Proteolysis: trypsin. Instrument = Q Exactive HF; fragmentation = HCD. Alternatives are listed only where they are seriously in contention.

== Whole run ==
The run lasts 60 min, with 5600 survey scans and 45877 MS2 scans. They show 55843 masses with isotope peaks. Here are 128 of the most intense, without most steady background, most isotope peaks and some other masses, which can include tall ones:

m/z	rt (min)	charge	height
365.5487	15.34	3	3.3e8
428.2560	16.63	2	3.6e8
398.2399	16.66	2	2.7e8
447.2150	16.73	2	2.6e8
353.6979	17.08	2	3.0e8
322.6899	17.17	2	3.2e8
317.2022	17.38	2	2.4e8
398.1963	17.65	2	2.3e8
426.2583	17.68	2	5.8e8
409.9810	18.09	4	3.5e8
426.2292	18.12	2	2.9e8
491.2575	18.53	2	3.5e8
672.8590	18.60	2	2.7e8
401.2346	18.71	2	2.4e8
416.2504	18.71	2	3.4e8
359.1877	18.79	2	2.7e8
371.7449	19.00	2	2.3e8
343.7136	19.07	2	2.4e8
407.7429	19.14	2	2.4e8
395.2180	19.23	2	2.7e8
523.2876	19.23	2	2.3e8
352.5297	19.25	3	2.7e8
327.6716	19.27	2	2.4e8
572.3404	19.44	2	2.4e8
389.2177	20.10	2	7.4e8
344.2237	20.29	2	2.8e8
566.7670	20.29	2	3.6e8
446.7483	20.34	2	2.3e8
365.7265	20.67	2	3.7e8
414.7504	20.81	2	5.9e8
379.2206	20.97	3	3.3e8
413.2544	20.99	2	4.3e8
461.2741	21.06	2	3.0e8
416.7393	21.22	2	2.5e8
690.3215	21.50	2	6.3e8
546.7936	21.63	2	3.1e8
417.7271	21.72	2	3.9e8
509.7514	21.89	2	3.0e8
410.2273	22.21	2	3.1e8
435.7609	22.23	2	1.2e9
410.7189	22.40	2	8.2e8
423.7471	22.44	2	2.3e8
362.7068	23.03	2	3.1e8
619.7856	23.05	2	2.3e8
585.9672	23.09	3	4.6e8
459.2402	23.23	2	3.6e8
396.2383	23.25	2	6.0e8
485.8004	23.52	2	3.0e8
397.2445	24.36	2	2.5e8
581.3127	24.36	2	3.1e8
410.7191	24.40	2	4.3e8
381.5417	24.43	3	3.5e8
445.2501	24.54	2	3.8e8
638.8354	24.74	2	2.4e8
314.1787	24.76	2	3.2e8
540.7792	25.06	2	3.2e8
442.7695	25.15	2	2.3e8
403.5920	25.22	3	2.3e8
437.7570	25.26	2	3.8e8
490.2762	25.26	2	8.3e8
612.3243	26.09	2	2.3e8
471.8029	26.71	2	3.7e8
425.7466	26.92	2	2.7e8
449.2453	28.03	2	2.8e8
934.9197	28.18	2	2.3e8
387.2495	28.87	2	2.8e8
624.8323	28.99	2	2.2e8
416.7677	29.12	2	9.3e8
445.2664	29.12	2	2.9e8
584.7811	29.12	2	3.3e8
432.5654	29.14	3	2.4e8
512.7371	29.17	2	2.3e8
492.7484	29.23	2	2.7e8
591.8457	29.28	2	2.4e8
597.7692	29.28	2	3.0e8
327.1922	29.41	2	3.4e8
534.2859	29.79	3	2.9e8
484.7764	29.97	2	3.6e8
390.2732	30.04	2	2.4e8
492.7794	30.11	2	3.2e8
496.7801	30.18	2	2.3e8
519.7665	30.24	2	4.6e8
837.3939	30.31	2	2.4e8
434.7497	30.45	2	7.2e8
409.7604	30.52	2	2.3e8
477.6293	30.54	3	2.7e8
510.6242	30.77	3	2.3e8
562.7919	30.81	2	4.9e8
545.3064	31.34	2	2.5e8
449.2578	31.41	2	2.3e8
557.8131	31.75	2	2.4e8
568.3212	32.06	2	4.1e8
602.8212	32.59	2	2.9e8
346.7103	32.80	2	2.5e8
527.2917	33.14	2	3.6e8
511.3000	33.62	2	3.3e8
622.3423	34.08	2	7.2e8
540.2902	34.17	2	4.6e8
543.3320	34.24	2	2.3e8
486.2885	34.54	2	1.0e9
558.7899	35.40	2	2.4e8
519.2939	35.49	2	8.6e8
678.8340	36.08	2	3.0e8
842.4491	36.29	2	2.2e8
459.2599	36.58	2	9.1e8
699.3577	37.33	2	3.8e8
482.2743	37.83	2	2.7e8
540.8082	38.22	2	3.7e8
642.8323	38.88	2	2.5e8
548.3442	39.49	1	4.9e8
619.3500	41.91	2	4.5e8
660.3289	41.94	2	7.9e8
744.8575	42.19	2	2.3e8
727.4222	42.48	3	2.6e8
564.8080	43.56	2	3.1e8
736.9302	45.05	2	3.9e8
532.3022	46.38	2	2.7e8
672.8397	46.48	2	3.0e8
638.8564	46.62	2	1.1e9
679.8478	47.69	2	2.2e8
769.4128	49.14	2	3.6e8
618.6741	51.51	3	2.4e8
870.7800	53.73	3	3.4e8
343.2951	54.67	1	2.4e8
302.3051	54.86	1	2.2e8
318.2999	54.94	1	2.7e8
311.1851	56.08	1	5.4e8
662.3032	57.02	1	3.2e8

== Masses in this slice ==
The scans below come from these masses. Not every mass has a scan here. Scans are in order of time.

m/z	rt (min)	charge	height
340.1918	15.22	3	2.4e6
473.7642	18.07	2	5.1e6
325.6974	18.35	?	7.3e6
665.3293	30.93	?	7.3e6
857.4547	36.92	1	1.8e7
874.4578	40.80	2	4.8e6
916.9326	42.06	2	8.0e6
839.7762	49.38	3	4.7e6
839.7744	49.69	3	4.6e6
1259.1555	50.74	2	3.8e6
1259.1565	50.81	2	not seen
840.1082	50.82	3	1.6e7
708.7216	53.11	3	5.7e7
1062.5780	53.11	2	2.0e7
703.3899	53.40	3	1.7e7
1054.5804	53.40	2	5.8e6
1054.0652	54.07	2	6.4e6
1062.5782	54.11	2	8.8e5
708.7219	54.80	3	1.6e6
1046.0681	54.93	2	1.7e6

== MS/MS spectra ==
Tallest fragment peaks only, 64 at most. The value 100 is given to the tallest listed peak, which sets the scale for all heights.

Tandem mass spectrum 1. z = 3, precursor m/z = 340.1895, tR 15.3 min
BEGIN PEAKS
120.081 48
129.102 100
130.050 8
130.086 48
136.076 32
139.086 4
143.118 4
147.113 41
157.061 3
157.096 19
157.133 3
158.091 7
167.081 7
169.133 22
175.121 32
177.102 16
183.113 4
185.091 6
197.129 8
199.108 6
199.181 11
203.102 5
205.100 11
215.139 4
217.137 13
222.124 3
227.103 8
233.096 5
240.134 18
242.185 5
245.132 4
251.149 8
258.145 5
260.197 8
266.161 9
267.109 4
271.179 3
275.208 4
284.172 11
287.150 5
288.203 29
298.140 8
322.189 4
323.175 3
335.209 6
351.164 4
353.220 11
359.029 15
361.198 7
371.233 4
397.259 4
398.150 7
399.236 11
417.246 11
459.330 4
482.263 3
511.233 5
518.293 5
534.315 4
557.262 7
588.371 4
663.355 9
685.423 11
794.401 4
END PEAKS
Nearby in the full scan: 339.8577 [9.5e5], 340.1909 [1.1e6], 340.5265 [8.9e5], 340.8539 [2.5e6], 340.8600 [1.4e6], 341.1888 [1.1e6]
Best hit: not identified

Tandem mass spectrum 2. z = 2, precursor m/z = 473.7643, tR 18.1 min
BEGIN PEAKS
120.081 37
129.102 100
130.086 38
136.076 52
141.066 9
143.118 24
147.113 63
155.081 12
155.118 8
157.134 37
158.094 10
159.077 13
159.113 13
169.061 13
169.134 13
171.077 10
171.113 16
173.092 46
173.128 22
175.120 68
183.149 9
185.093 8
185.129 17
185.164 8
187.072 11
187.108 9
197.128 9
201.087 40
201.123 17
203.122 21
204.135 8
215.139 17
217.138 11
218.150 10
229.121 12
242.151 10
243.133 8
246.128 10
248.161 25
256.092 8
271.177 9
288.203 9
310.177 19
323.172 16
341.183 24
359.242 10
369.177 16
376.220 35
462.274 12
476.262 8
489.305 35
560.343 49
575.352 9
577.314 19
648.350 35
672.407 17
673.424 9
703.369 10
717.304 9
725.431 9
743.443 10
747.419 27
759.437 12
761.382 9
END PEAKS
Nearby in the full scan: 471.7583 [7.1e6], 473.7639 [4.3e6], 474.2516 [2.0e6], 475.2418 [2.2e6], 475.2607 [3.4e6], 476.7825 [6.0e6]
Best hit: EGSLALGATK (confidence 0.99)
Matched peaks: 129.102 y1-H2O+; 130.086 y1-NH3+; 147.113 y1+; 159.077 a2+; 169.061 b2-H2O+; 187.072 b2+; 242.151 ALG internal; 248.161 y2+; 256.092 b3-H2O+; 369.177 b4-H2O+; 376.220 y4+; 489.305 y5+; 560.343 y6+; 673.424 y7+

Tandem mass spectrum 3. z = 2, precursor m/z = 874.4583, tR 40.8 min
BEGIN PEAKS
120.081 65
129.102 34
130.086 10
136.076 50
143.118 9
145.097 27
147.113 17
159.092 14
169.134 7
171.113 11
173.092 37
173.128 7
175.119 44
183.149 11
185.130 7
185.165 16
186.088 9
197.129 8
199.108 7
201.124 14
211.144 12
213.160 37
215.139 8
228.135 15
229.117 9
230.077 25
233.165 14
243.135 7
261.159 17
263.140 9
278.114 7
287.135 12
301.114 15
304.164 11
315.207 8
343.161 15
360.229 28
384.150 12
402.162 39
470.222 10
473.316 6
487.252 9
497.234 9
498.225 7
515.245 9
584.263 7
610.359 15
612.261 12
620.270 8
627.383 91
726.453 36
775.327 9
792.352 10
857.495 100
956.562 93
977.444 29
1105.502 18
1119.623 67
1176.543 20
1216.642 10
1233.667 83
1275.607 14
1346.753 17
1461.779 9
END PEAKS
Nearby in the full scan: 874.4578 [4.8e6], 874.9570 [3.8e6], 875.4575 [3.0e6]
Best hit: TANDLNYVMVPLIER (confidence 0.99)
Matched peaks: 136.076 Imm-Y; 145.097 a2+; 169.134 VP-CO internal; 173.092 b2+; 175.119 y1+; 183.149 PL-CO internal; 186.088 AN internal; 197.129 VP internal; 201.124 DL-CO internal; 211.144 PL internal; 215.139 IE-CO internal; 228.135 LN internal; 229.117 DL internal; 230.077 ND internal; 243.135 IE internal; 263.140 YV internal; 278.114 NY internal; 287.135 b3+; 301.114 AND internal; 304.164 y2+; 343.161 NDL internal; 384.150 b4-H2O+; 402.162 b4+; 487.252 a5+; 497.234 b5-H2O+; 498.225 b5-NH3+; 515.245 b5+; 610.359 y5-NH3+; 612.261 b6-NH3+; 627.383 y5+; 726.453 y6+; 775.327 b7-NH3+; 792.352 b7+; 857.495 y7+; 956.562 y8+; 1119.623 y9+; 1216.642 y10-NH3+; 1233.667 y10+; 1346.753 y11+; 1461.779 y12+

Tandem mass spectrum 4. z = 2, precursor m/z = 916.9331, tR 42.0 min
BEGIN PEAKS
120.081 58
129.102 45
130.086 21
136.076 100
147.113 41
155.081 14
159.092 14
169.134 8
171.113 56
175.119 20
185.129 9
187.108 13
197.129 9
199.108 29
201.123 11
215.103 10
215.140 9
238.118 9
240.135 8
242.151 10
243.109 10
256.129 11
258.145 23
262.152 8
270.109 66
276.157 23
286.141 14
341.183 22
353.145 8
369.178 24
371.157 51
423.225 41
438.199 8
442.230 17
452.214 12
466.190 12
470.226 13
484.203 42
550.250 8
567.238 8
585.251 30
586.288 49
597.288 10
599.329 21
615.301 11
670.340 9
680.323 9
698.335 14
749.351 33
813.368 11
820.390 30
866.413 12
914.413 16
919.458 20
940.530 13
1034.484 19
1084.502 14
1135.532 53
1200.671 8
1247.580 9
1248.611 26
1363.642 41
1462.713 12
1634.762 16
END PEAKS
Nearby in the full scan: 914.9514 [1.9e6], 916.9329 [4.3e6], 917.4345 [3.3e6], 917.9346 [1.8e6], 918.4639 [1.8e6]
Best hit: TPGDVDITDVAYYFEK (confidence 0.99)
Matched peaks: 120.081 Imm-F; 129.102 y1-H2O+; 130.086 y1-NH3+; 136.076 Imm-Y; 147.113 y1+; 155.081 PG internal; 171.113 a2+; 187.108 DV-CO internal; 197.129 IT-H2O internal; 199.108 b2+; 215.103 DV internal; 215.140 IT internal; 238.118 b3-H2O+; 256.129 b3+; 258.145 y2-H2O+; 270.109 PGD internal; 276.157 y2+; 286.141 DVA internal; 353.145 b4-H2O+; 369.178 PGDV internal; 371.157 b4+; 423.225 y3+; 442.230 a5+; 452.214 b5-H2O+; 470.226 b5+; 484.203 PGDVD internal; 567.238 b6-H2O+; 585.251 b6+; 586.288 y4+; 597.288 PGDVDI internal; 670.340 a7+; 680.323 b7-H2O+; 698.335 b7+; 749.351 y5+; 820.390 y6+; 866.413 y15++; 914.413 b9+; 919.458 y7+; 1034.484 y8+; 1135.532 y9+; 1247.580 b12+; 1248.611 y10+; 1363.642 y11+; 1462.713 y12+; 1634.762 y14+

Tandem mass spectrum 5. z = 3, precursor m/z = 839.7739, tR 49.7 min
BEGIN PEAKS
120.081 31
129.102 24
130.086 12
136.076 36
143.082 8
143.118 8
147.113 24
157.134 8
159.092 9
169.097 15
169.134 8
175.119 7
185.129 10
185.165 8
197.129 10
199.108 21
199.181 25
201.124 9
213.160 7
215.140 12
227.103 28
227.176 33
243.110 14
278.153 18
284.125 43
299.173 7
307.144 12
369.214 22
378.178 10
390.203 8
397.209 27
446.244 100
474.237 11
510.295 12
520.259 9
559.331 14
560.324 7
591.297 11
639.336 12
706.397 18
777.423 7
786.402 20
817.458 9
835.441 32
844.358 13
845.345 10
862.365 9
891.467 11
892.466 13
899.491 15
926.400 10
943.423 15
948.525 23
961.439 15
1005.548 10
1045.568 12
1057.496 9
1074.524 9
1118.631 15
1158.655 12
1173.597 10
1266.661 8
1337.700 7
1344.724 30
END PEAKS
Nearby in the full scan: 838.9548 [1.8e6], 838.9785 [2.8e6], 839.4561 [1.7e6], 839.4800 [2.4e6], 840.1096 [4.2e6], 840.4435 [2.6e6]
Best hit: AADGNNFGTVLIPEGLIEFIPAMK (confidence 0.85)
Matched peaks: 120.081 Imm-F; 129.102 y1-H2O+; 130.086 y1-NH3+; 143.082 b2+; 147.113 y1+; 278.153 y2+; 284.125 PEG internal; 390.203 IEF internal; 397.209 IPEG internal; 446.244 y4+; 510.295 PEGLI internal; 559.331 y5+; 639.336 PEGLIE internal; 706.397 y6+; 835.441 y7+; 948.525 y8+; 1118.631 y10+; 1173.597 b12+; 1344.724 y12+

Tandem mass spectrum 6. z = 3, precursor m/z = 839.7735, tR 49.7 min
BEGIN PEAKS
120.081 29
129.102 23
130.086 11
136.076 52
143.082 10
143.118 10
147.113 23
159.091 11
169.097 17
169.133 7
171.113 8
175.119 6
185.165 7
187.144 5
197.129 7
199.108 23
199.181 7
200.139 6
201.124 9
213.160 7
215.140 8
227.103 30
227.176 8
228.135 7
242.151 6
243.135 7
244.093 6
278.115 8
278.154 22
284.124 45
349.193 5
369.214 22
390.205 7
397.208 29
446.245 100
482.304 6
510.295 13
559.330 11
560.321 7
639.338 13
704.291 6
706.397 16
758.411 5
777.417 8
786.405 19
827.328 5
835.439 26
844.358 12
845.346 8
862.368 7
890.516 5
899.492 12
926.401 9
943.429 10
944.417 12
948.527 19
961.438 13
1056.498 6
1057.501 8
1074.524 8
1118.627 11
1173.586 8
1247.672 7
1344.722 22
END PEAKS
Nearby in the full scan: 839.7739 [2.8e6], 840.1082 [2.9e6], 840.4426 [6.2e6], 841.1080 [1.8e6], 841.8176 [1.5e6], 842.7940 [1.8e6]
The same precursor as scan 5 and at about the same time. Shared peaks include scan 5's y2+, y4+, y5+, y6+, y7+, y8+, y10+ and y12+.
Best hit: AADGNNFGTVLIPEGLIEFIPAMK (confidence 0.85) or AADGNNFGTLVIPEGLIEFIPAMK (confidence 0.15)
Matched peaks (first sequence): 120.081 Imm-F; 129.102 y1-H2O+; 130.086 y1-NH3+; 143.082 b2+; 147.113 y1+; 244.093 ADG internal; 278.154 y2+; 284.124 PEG internal; 349.193 y3+; 390.205 IEF internal; 397.208 IPEG internal; 446.245 y4+; 510.295 PEGLI internal; 559.330 y5+; 639.338 PEGLIE internal; 706.397 y6+; 835.439 y7+; 948.527 y8+; 1118.627 y10+; 1173.586 b12+; 1247.672 y11+; 1344.722 y12+

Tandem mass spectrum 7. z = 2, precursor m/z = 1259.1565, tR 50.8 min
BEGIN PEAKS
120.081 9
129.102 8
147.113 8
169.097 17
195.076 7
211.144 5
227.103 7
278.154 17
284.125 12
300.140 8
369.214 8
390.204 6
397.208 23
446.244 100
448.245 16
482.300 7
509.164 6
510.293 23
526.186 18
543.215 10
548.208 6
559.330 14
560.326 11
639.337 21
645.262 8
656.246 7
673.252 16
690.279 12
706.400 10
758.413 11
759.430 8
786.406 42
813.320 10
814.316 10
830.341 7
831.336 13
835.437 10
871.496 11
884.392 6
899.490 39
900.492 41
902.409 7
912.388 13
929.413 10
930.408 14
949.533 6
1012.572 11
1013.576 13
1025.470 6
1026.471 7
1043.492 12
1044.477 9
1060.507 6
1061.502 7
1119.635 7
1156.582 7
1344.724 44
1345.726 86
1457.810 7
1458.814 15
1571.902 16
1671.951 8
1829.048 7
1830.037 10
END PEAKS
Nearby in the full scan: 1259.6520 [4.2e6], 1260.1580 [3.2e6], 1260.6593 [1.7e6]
Same neutral mass as scan 6, in a different charge state. The peaks in common include scan 6's y1+, y2+, y4+, y5+, y6+, y7+ and y12+.
Best hit: AADGNNFGTVLIPEGLIEFIPAMK (confidence 0.90)
Matched peaks: 120.081 Imm-F; 129.102 y1-H2O+; 147.113 y1+; 278.154 y2+; 284.125 PEG internal; 300.140 PAM internal; 390.204 IEF internal; 397.208 IPEG internal; 446.244 y4+; 510.293 PEGLI internal; 526.186 b6-NH3+; 543.215 b6+; 559.330 y5+; 639.337 PEGLIE internal; 673.252 b7-NH3+; 690.279 b7+; 706.400 y6+; 830.341 b9-H2O+; 831.336 b9-NH3+; 835.437 y7+; 929.413 b10-H2O+; 1060.507 b11+; 1061.502 b11+ 13C; 1344.724 y12+; 1457.810 y13+

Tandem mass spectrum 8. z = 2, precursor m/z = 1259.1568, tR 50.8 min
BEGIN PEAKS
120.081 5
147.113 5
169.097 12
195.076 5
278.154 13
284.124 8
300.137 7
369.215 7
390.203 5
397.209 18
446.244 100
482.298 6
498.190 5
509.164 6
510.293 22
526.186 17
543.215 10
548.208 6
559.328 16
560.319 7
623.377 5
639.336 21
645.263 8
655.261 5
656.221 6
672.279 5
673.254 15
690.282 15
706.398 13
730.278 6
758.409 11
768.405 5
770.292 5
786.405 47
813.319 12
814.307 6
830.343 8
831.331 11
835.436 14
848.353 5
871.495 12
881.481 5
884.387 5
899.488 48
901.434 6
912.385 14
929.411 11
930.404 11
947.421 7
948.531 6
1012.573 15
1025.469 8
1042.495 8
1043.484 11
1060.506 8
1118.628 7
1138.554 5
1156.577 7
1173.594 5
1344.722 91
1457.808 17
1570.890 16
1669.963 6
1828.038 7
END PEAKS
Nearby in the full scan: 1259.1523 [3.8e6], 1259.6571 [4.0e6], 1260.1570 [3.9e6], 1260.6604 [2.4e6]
The same neutral mass as scan 6, in a different charge state. Shared peaks include that scan's y2+, y4+, y5+, y6+, y7+, y8+, y10+ and y12+.
Best hit: AADGNNFGTVLIPEGLIEFIPAMK (confidence 0.99)
Matched peaks: 120.081 Imm-F; 147.113 y1+; 169.097 PA internal; 278.154 y2+; 284.124 PEG internal; 300.137 PAM internal; 390.203 IEF internal; 397.209 IPEG internal; 446.244 y4+; 510.293 PEGLI internal; 526.186 b6-NH3+; 543.215 b6+; 559.328 y5+; 639.336 PEGLIE internal; 672.279 b7-H2O+; 673.254 b7-NH3+; 690.282 b7+; 706.398 y6+; 730.278 b8-NH3+; 830.343 b9-H2O+; 831.331 b9-NH3+; 835.436 y7+; 848.353 b9+; 929.411 b10-H2O+; 930.404 b10-NH3+; 947.421 b10+; 948.531 y8+; 1042.495 b11-H2O+; 1043.484 b11-NH3+; 1060.506 b11+; 1118.628 y10+; 1173.594 b12+; 1344.722 y12+; 1457.808 y13+; 1570.890 y14+; 1669.963 y15+; 1828.038 y17+

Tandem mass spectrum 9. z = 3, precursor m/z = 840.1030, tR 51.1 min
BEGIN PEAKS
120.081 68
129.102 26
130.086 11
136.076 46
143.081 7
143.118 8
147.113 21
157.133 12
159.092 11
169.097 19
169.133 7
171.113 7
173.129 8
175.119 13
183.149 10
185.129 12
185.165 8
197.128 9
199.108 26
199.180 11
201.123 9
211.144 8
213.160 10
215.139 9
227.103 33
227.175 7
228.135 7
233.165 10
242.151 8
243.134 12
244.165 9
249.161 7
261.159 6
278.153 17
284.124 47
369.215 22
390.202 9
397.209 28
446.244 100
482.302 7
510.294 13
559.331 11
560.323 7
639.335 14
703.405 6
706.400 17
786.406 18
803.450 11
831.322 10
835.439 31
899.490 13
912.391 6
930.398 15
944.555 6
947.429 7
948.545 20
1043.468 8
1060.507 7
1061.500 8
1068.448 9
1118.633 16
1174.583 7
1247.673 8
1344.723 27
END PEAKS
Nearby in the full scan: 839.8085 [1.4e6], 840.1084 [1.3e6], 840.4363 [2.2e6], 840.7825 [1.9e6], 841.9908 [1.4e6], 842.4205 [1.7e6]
Best hit: AADGN[Deamidated]NFGTVLIPEGLIEFIPAMK (confidence 0.40) or AADGNN[Deamidated]FGTVLIPEGLIEFIPAMK (confidence 0.40)
Matched peaks (first sequence): 120.081 Imm-F; 129.102 y1-H2O+; 130.086 y1-NH3+; 143.081 b2+; 147.113 y1+; 278.153 y2+; 284.124 PEG internal; 390.202 IEF internal; 397.209 IPEG internal; 446.244 y4+; 510.294 PEGLI internal; 559.331 y5+; 639.335 PEGLIE internal; 706.400 y6+; 831.322 b9-H2O+; 835.439 y7+; 930.398 b10-H2O+; 1043.468 b11-H2O+; 1061.500 b11+; 1118.633 y10+; 1174.583 b12+; 1247.673 y11+; 1344.723 y12+

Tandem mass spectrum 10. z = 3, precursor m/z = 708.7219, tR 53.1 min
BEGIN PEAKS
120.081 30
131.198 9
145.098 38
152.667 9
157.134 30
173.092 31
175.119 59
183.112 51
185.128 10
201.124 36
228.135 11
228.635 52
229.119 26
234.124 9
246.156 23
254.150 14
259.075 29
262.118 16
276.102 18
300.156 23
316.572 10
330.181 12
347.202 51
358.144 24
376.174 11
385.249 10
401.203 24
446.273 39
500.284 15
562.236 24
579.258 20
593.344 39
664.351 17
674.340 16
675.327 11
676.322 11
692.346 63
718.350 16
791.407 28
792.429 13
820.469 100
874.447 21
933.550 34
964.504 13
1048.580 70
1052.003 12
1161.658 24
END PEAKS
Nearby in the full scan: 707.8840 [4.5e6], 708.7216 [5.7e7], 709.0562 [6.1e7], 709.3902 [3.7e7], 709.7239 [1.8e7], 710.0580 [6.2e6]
Best hit: QM[Oxidation]VFGIVTAIDLLNFVTAR (confidence 0.99)
Matched peaks: 120.081 Imm-F; 145.098 TA-CO internal; 157.134 AI-CO internal; 173.092 TA internal; 175.119 y1+; 183.112 VT-H2O internal; 185.128 AI internal; 201.124 VT internal; 228.135 LN internal; 229.119 ID internal; 234.124 NF-CO internal; 246.156 y2+; 259.075 b2-NH3+; 262.118 NF internal; 276.102 b2+; 300.156 AID internal; 330.181 y3-NH3+; 347.202 y3+; 358.144 b3-NH3+; 401.203 TAID internal; 446.273 y4+; 562.236 b5-NH3+; 579.258 b5+; 593.344 y5+; 664.351 a6+; 674.340 b6-H2O+; 675.327 b6-NH3+; 692.346 b6+; 791.407 b7+; 820.469 y7+; 874.447 b8-H2O+; 933.550 y8+; 1048.580 y9+; 1161.658 y10+

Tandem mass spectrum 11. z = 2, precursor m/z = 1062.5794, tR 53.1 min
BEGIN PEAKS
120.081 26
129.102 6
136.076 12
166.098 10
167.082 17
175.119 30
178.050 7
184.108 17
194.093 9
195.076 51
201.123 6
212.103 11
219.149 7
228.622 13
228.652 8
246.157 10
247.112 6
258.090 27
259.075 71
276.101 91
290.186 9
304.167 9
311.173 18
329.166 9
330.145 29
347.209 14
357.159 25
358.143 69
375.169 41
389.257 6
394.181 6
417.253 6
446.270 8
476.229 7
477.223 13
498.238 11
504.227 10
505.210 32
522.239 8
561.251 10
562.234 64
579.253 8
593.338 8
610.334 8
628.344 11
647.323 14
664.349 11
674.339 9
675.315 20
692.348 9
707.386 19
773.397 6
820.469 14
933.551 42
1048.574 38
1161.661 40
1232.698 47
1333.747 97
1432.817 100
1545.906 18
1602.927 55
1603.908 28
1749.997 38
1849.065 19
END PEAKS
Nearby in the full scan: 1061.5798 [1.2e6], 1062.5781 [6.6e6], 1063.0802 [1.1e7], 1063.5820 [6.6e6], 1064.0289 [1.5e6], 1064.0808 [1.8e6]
The same neutral mass as scan 10, at another charge and at about the same time. Recurring here: scan 10's y2+, y3+, y4+, y5+, y7+, y8+, y9+ and y10+.
Best hit: QM[Oxidation]VFGIVTAIDLLNFVTAR (confidence 0.99)
Matched peaks: 120.081 Imm-F; 175.119 y1+; 201.123 VT internal; 212.103 b2-CH4SO+; 246.157 y2+; 247.112 M[Oxidation]V internal; 258.090 b2-H2O+; 259.075 b2-NH3+; 276.101 b2+; 304.167 VFG internal; 311.173 b3-CH4SO+; 347.209 y3+; 357.159 b3-H2O+; 358.143 b3-NH3+; 375.169 b3+; 394.181 M[Oxidation]VF internal; 417.253 VFGI internal; 446.270 y4+; 504.227 b4-H2O+; 505.210 b4-NH3+; 522.239 b4+; 561.251 b5-H2O+; 562.234 b5-NH3+; 579.253 b5+; 593.338 y5+; 628.344 b6-CH4SO+; 664.349 a6+; 674.339 b6-H2O+; 675.315 b6-NH3+; 692.348 b6+; 707.386 y6+; 773.397 b7-H2O+; 820.469 y7+; 933.551 y8+; 1048.574 y9+; 1161.661 y10+; 1232.698 y11+; 1333.747 y12+; 1432.817 y13+; 1545.906 y14+; 1602.927 y15+; 1749.997 y16+; 1849.065 y17+

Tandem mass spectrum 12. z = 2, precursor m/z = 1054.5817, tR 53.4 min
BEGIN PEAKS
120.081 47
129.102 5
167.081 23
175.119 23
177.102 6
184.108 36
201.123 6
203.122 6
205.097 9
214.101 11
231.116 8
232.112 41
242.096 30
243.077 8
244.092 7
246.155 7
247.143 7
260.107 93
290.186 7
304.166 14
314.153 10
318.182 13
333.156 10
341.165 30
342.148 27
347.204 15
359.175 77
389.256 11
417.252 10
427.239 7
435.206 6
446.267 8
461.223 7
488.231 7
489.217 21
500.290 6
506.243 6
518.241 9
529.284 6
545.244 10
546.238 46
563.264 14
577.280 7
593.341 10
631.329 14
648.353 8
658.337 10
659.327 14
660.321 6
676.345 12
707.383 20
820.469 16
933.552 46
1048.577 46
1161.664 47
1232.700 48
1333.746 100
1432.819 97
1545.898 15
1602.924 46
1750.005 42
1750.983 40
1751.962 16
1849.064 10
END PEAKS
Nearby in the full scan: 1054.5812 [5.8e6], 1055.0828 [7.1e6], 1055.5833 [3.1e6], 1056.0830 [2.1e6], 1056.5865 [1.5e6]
Relative to scan 10, this peptide measures about 16.00 Da lighter. Recurring here: scan 10's y1+, y2+, y3+, y5+, y7+, y8+, y9+ and y10+. Moved by the same mass: that scan's b2+ to 260.107, b5+ to 563.264, b6+ to 676.345.
Best hit: QMVFGIVTAIDLLNFVTAR (confidence 0.99)
Matched peaks: 120.081 Imm-F; 175.119 y1+; 177.102 FG-CO internal; 201.123 VT internal; 203.122 MV-CO internal; 205.097 FG internal; 231.116 MV internal; 232.112 a2+; 242.096 b2-H2O+; 243.077 b2-NH3+; 246.155 y2+; 247.143 VF internal; 260.107 b2+; 304.166 VFG internal; 318.182 FGI internal; 341.165 b3-H2O+; 342.148 b3-NH3+; 347.204 y3+; 359.175 b3+; 417.252 VFGI internal; 435.206 MVFG internal; 488.231 b4-H2O+; 489.217 b4-NH3+; 506.243 b4+; 546.238 b5-NH3+; 563.264 b5+; 593.341 y5+; 648.353 a6+; 658.337 b6-H2O+; 659.327 b6-NH3+; 676.345 b6+; 707.383 y6+; 820.469 y7+; 933.552 y8+; 1048.577 y9+; 1161.664 y10+; 1232.700 y11+; 1333.746 y12+; 1432.819 y13+; 1545.898 y14+; 1602.924 y15+; 1849.064 y17+

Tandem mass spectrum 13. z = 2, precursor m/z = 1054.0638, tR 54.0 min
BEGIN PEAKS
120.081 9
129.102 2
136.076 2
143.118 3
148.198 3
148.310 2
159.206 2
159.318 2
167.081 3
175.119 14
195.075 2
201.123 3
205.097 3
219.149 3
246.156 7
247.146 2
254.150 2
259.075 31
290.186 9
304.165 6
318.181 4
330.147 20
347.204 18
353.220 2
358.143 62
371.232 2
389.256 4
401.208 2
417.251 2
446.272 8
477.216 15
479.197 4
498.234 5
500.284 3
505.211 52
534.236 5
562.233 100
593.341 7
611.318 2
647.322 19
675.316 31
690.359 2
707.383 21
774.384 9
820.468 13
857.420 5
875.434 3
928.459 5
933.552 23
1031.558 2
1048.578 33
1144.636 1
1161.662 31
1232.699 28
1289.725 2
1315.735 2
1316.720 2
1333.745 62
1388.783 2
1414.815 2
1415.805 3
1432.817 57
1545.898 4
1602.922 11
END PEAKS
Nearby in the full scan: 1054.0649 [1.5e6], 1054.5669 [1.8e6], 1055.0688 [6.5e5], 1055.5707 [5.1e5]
Compared with scan 10, the neutral mass is about 17.03 Da lighter. Recurring here: that scan's y2+, y3+, y4+, y5+, y7+, y8+, y9+ and y10+. Shifted by that mass: scan 10's b2+ to 259.075, b5+ to 562.233, b6+ to 675.316, b7+ to 774.384.
Best hit: [Gln->pyro-Glu]-QM[Oxidation]VFGIVTAIDLLNFVTAR (confidence 0.99)
Matched peaks: 120.081 Imm-F; 175.119 y1+; 195.075 b2-CH4SO+; 201.123 VT internal; 205.097 FG internal; 219.149 VF-CO internal; 246.156 y2+; 247.146 VF internal; 259.075 b2+; 304.165 VFG internal; 318.181 FGI internal; 330.147 a3+; 347.204 y3+; 358.143 b3+; 417.251 VFGI internal; 446.272 y4+; 477.216 a4+; 498.234 b5-CH4SO+; 505.211 b4+; 534.236 a5+; 562.233 b5+; 593.341 y5+; 611.318 b6-CH4SO+; 647.322 a6+; 675.316 b6+; 690.359 y6-NH3+; 707.383 y6+; 774.384 b7+; 820.468 y7+; 857.420 b8-H2O+; 875.434 b8+; 928.459 b9-H2O+; 933.552 y8+; 1031.558 y9-NH3+; 1048.578 y9+; 1144.636 y10-NH3+; 1161.662 y10+; 1232.699 y11+; 1315.735 y12-H2O+; 1316.720 y12-NH3+; 1333.745 y12+; 1414.815 y13-H2O+; 1432.817 y13+; 1545.898 y14+; 1602.922 y15+

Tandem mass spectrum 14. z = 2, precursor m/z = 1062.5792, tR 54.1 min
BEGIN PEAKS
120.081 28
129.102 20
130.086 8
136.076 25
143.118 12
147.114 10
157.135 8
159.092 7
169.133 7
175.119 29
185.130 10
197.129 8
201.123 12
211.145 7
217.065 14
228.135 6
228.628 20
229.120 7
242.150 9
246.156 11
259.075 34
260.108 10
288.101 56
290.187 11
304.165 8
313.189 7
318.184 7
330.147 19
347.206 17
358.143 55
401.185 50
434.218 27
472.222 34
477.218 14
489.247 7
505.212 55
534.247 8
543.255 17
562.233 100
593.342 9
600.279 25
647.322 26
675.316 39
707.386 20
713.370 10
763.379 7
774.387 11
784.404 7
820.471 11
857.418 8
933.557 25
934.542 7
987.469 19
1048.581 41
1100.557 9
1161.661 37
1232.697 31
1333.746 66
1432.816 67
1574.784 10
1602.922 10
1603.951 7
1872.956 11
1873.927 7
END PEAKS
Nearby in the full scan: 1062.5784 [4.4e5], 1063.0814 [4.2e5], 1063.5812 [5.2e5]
The same neutral mass as scan 10, at another charge. Shared peaks include scan 10's y1+, y2+, y3+, y5+, y7+, y8+, y9+ and y10+.
Best hit: QM[Oxidation]VFGIVTAIDLLNFVTAR (confidence 0.99)
Matched peaks: 120.081 Imm-F; 157.135 AI-CO internal; 175.119 y1+; 185.130 AI internal; 201.123 VT internal; 228.135 LN internal; 229.120 ID internal; 246.156 y2+; 259.075 b2-NH3+; 304.165 VFG internal; 318.184 FGI internal; 347.206 y3+; 358.143 b3-NH3+; 505.212 b4-NH3+; 562.233 b5-NH3+; 593.342 y5+; 675.316 b6-NH3+; 707.386 y6+; 774.387 b7-NH3+; 820.471 y7+; 933.557 y8+; 1048.581 y9+; 1161.661 y10+; 1232.697 y11+; 1333.746 y12+; 1432.816 y13+; 1602.922 y15+

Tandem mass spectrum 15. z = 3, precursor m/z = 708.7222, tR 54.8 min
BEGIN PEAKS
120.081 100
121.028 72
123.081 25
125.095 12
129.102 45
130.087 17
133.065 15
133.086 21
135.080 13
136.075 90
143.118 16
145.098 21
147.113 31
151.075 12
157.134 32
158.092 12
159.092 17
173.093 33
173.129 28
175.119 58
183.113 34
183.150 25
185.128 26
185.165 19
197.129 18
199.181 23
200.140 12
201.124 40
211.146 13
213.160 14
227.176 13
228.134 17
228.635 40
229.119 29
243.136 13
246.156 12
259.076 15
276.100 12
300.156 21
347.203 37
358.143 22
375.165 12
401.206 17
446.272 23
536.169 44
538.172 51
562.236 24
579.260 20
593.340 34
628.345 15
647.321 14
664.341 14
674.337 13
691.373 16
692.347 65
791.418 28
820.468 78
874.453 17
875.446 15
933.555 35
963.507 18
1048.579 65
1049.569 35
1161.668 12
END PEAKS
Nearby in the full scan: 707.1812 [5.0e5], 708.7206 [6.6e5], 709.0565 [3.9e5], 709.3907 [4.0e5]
Same neutral mass as scan 11, at another charge, but 2 min later. Recurring here: that scan's y2+, y3+, y4+, y5+, y7+, y8+, y9+ and y10+.
Best hit: QM[Oxidation]VFGIVTAIDLLNFVTAR (confidence 0.99)
Matched peaks: 120.081 Imm-F; 145.098 TA-CO internal; 157.134 AI-CO internal; 158.092 y1-NH3+; 173.093 TA internal; 173.129 VT-CO internal; 175.119 y1+; 183.113 VT-H2O internal; 185.128 AI internal; 185.165 IV-CO internal; 199.181 LL-CO internal; 200.140 LN-CO internal; 201.124 VT internal; 213.160 IV internal; 227.176 LL internal; 228.134 LN internal; 229.119 ID internal; 246.156 y2+; 259.076 b2-NH3+; 276.100 b2+; 300.156 AID internal; 347.203 y3+; 358.143 b3-NH3+; 375.165 b3+; 401.206 TAID internal; 446.272 y4+; 562.236 b5-NH3+; 579.260 b5+; 593.340 y5+; 628.345 b6-CH4SO+; 674.337 b6-H2O+; 692.347 b6+; 791.418 b7+; 820.468 y7+; 874.453 b8-H2O+; 933.555 y8+; 963.507 b9+; 1048.579 y9+; 1161.668 y10+

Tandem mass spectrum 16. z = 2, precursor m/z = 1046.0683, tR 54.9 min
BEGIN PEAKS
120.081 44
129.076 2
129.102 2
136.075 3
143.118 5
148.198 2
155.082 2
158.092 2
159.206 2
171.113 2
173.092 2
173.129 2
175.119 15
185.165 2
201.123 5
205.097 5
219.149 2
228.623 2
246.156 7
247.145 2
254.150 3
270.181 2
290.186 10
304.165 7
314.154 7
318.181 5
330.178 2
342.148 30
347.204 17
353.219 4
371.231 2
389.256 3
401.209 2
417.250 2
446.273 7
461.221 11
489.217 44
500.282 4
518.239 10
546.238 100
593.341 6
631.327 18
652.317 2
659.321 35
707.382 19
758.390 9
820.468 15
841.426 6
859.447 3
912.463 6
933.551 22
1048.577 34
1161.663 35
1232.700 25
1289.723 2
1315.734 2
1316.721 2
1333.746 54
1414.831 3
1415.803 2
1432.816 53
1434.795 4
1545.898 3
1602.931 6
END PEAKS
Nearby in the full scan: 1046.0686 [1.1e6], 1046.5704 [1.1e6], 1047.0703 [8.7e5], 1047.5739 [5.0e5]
Compared with scan 13, the neutral mass is about 15.99 Da lighter. Recurring here: that scan's y8+, y9+, y10+, y11+, y12+, y13+, y14+ and y15+. Moved by the same mass: that scan's b3+ to 342.148, b4+ to 489.217, b5+ to 546.238, b6+ to 659.321, b7+ to 758.390.
Best hit: [Gln->pyro-Glu]-QMVFGIVTAIDLLNFVTAR (confidence 0.99)
Matched peaks: 120.081 Imm-F; 143.118 GI-CO internal; 155.082 TA-H2O internal; 158.092 y1-NH3+; 171.113 GI internal; 173.092 TA internal; 173.129 VT-CO internal; 175.119 y1+; 201.123 VT internal; 205.097 FG internal; 219.149 VF-CO internal; 246.156 y2+; 247.145 VF internal; 270.181 GIV internal; 304.165 VFG internal; 314.154 a3+; 318.181 FGI internal; 330.178 y3-NH3+; 342.148 b3+; 347.204 y3+; 371.231 GIVT internal; 417.250 VFGI internal; 446.273 y4+; 461.221 a4+; 489.217 b4+; 518.239 a5+; 546.238 b5+; 593.341 y5+; 631.327 a6+; 659.321 b6+; 707.382 y6+; 758.390 b7+; 820.468 y7+; 841.426 b8-H2O+; 912.463 b9-H2O+; 933.551 y8+; 1048.577 y9+; 1161.663 y10+; 1232.700 y11+; 1315.734 y12-H2O+; 1316.721 y12-NH3+; 1333.746 y12+; 1432.816 y13+; 1545.898 y14+; 1602.931 y15+

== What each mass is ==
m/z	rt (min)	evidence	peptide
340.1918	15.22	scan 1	unassigned
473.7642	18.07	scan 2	EGSLALGATK
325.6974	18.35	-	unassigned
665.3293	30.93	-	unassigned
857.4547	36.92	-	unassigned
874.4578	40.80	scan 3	TANDLNYVMVPLIER
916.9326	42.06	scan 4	TPGDVDITDVAYYFEK
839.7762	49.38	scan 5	AADGNNFGTVLIPEGLIEFIPAMK
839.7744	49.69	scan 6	AADGNNFGTVLIPEGLIEFIPAMK
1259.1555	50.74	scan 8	AADGNNFGTVLIPEGLIEFIPAMK
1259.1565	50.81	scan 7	AADGNNFGTVLIPEGLIEFIPAMK
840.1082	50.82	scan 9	AADGN[Deamidated]NFGTVLIPEGLIEFIPAMK (site uncertain)
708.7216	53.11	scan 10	QM[Oxidation]VFGIVTAIDLLNFVTAR
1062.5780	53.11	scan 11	QM[Oxidation]VFGIVTAIDLLNFVTAR
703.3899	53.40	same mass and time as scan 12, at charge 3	QMVFGIVTAIDLLNFVTAR
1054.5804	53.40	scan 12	QMVFGIVTAIDLLNFVTAR
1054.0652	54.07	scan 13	[Gln->pyro-Glu]-QM[Oxidation]VFGIVTAIDLLNFVTAR
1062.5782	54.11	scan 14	QM[Oxidation]VFGIVTAIDLLNFVTAR
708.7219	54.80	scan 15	QM[Oxidation]VFGIVTAIDLLNFVTAR
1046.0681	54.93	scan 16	[Gln->pyro-Glu]-QMVFGIVTAIDLLNFVTAR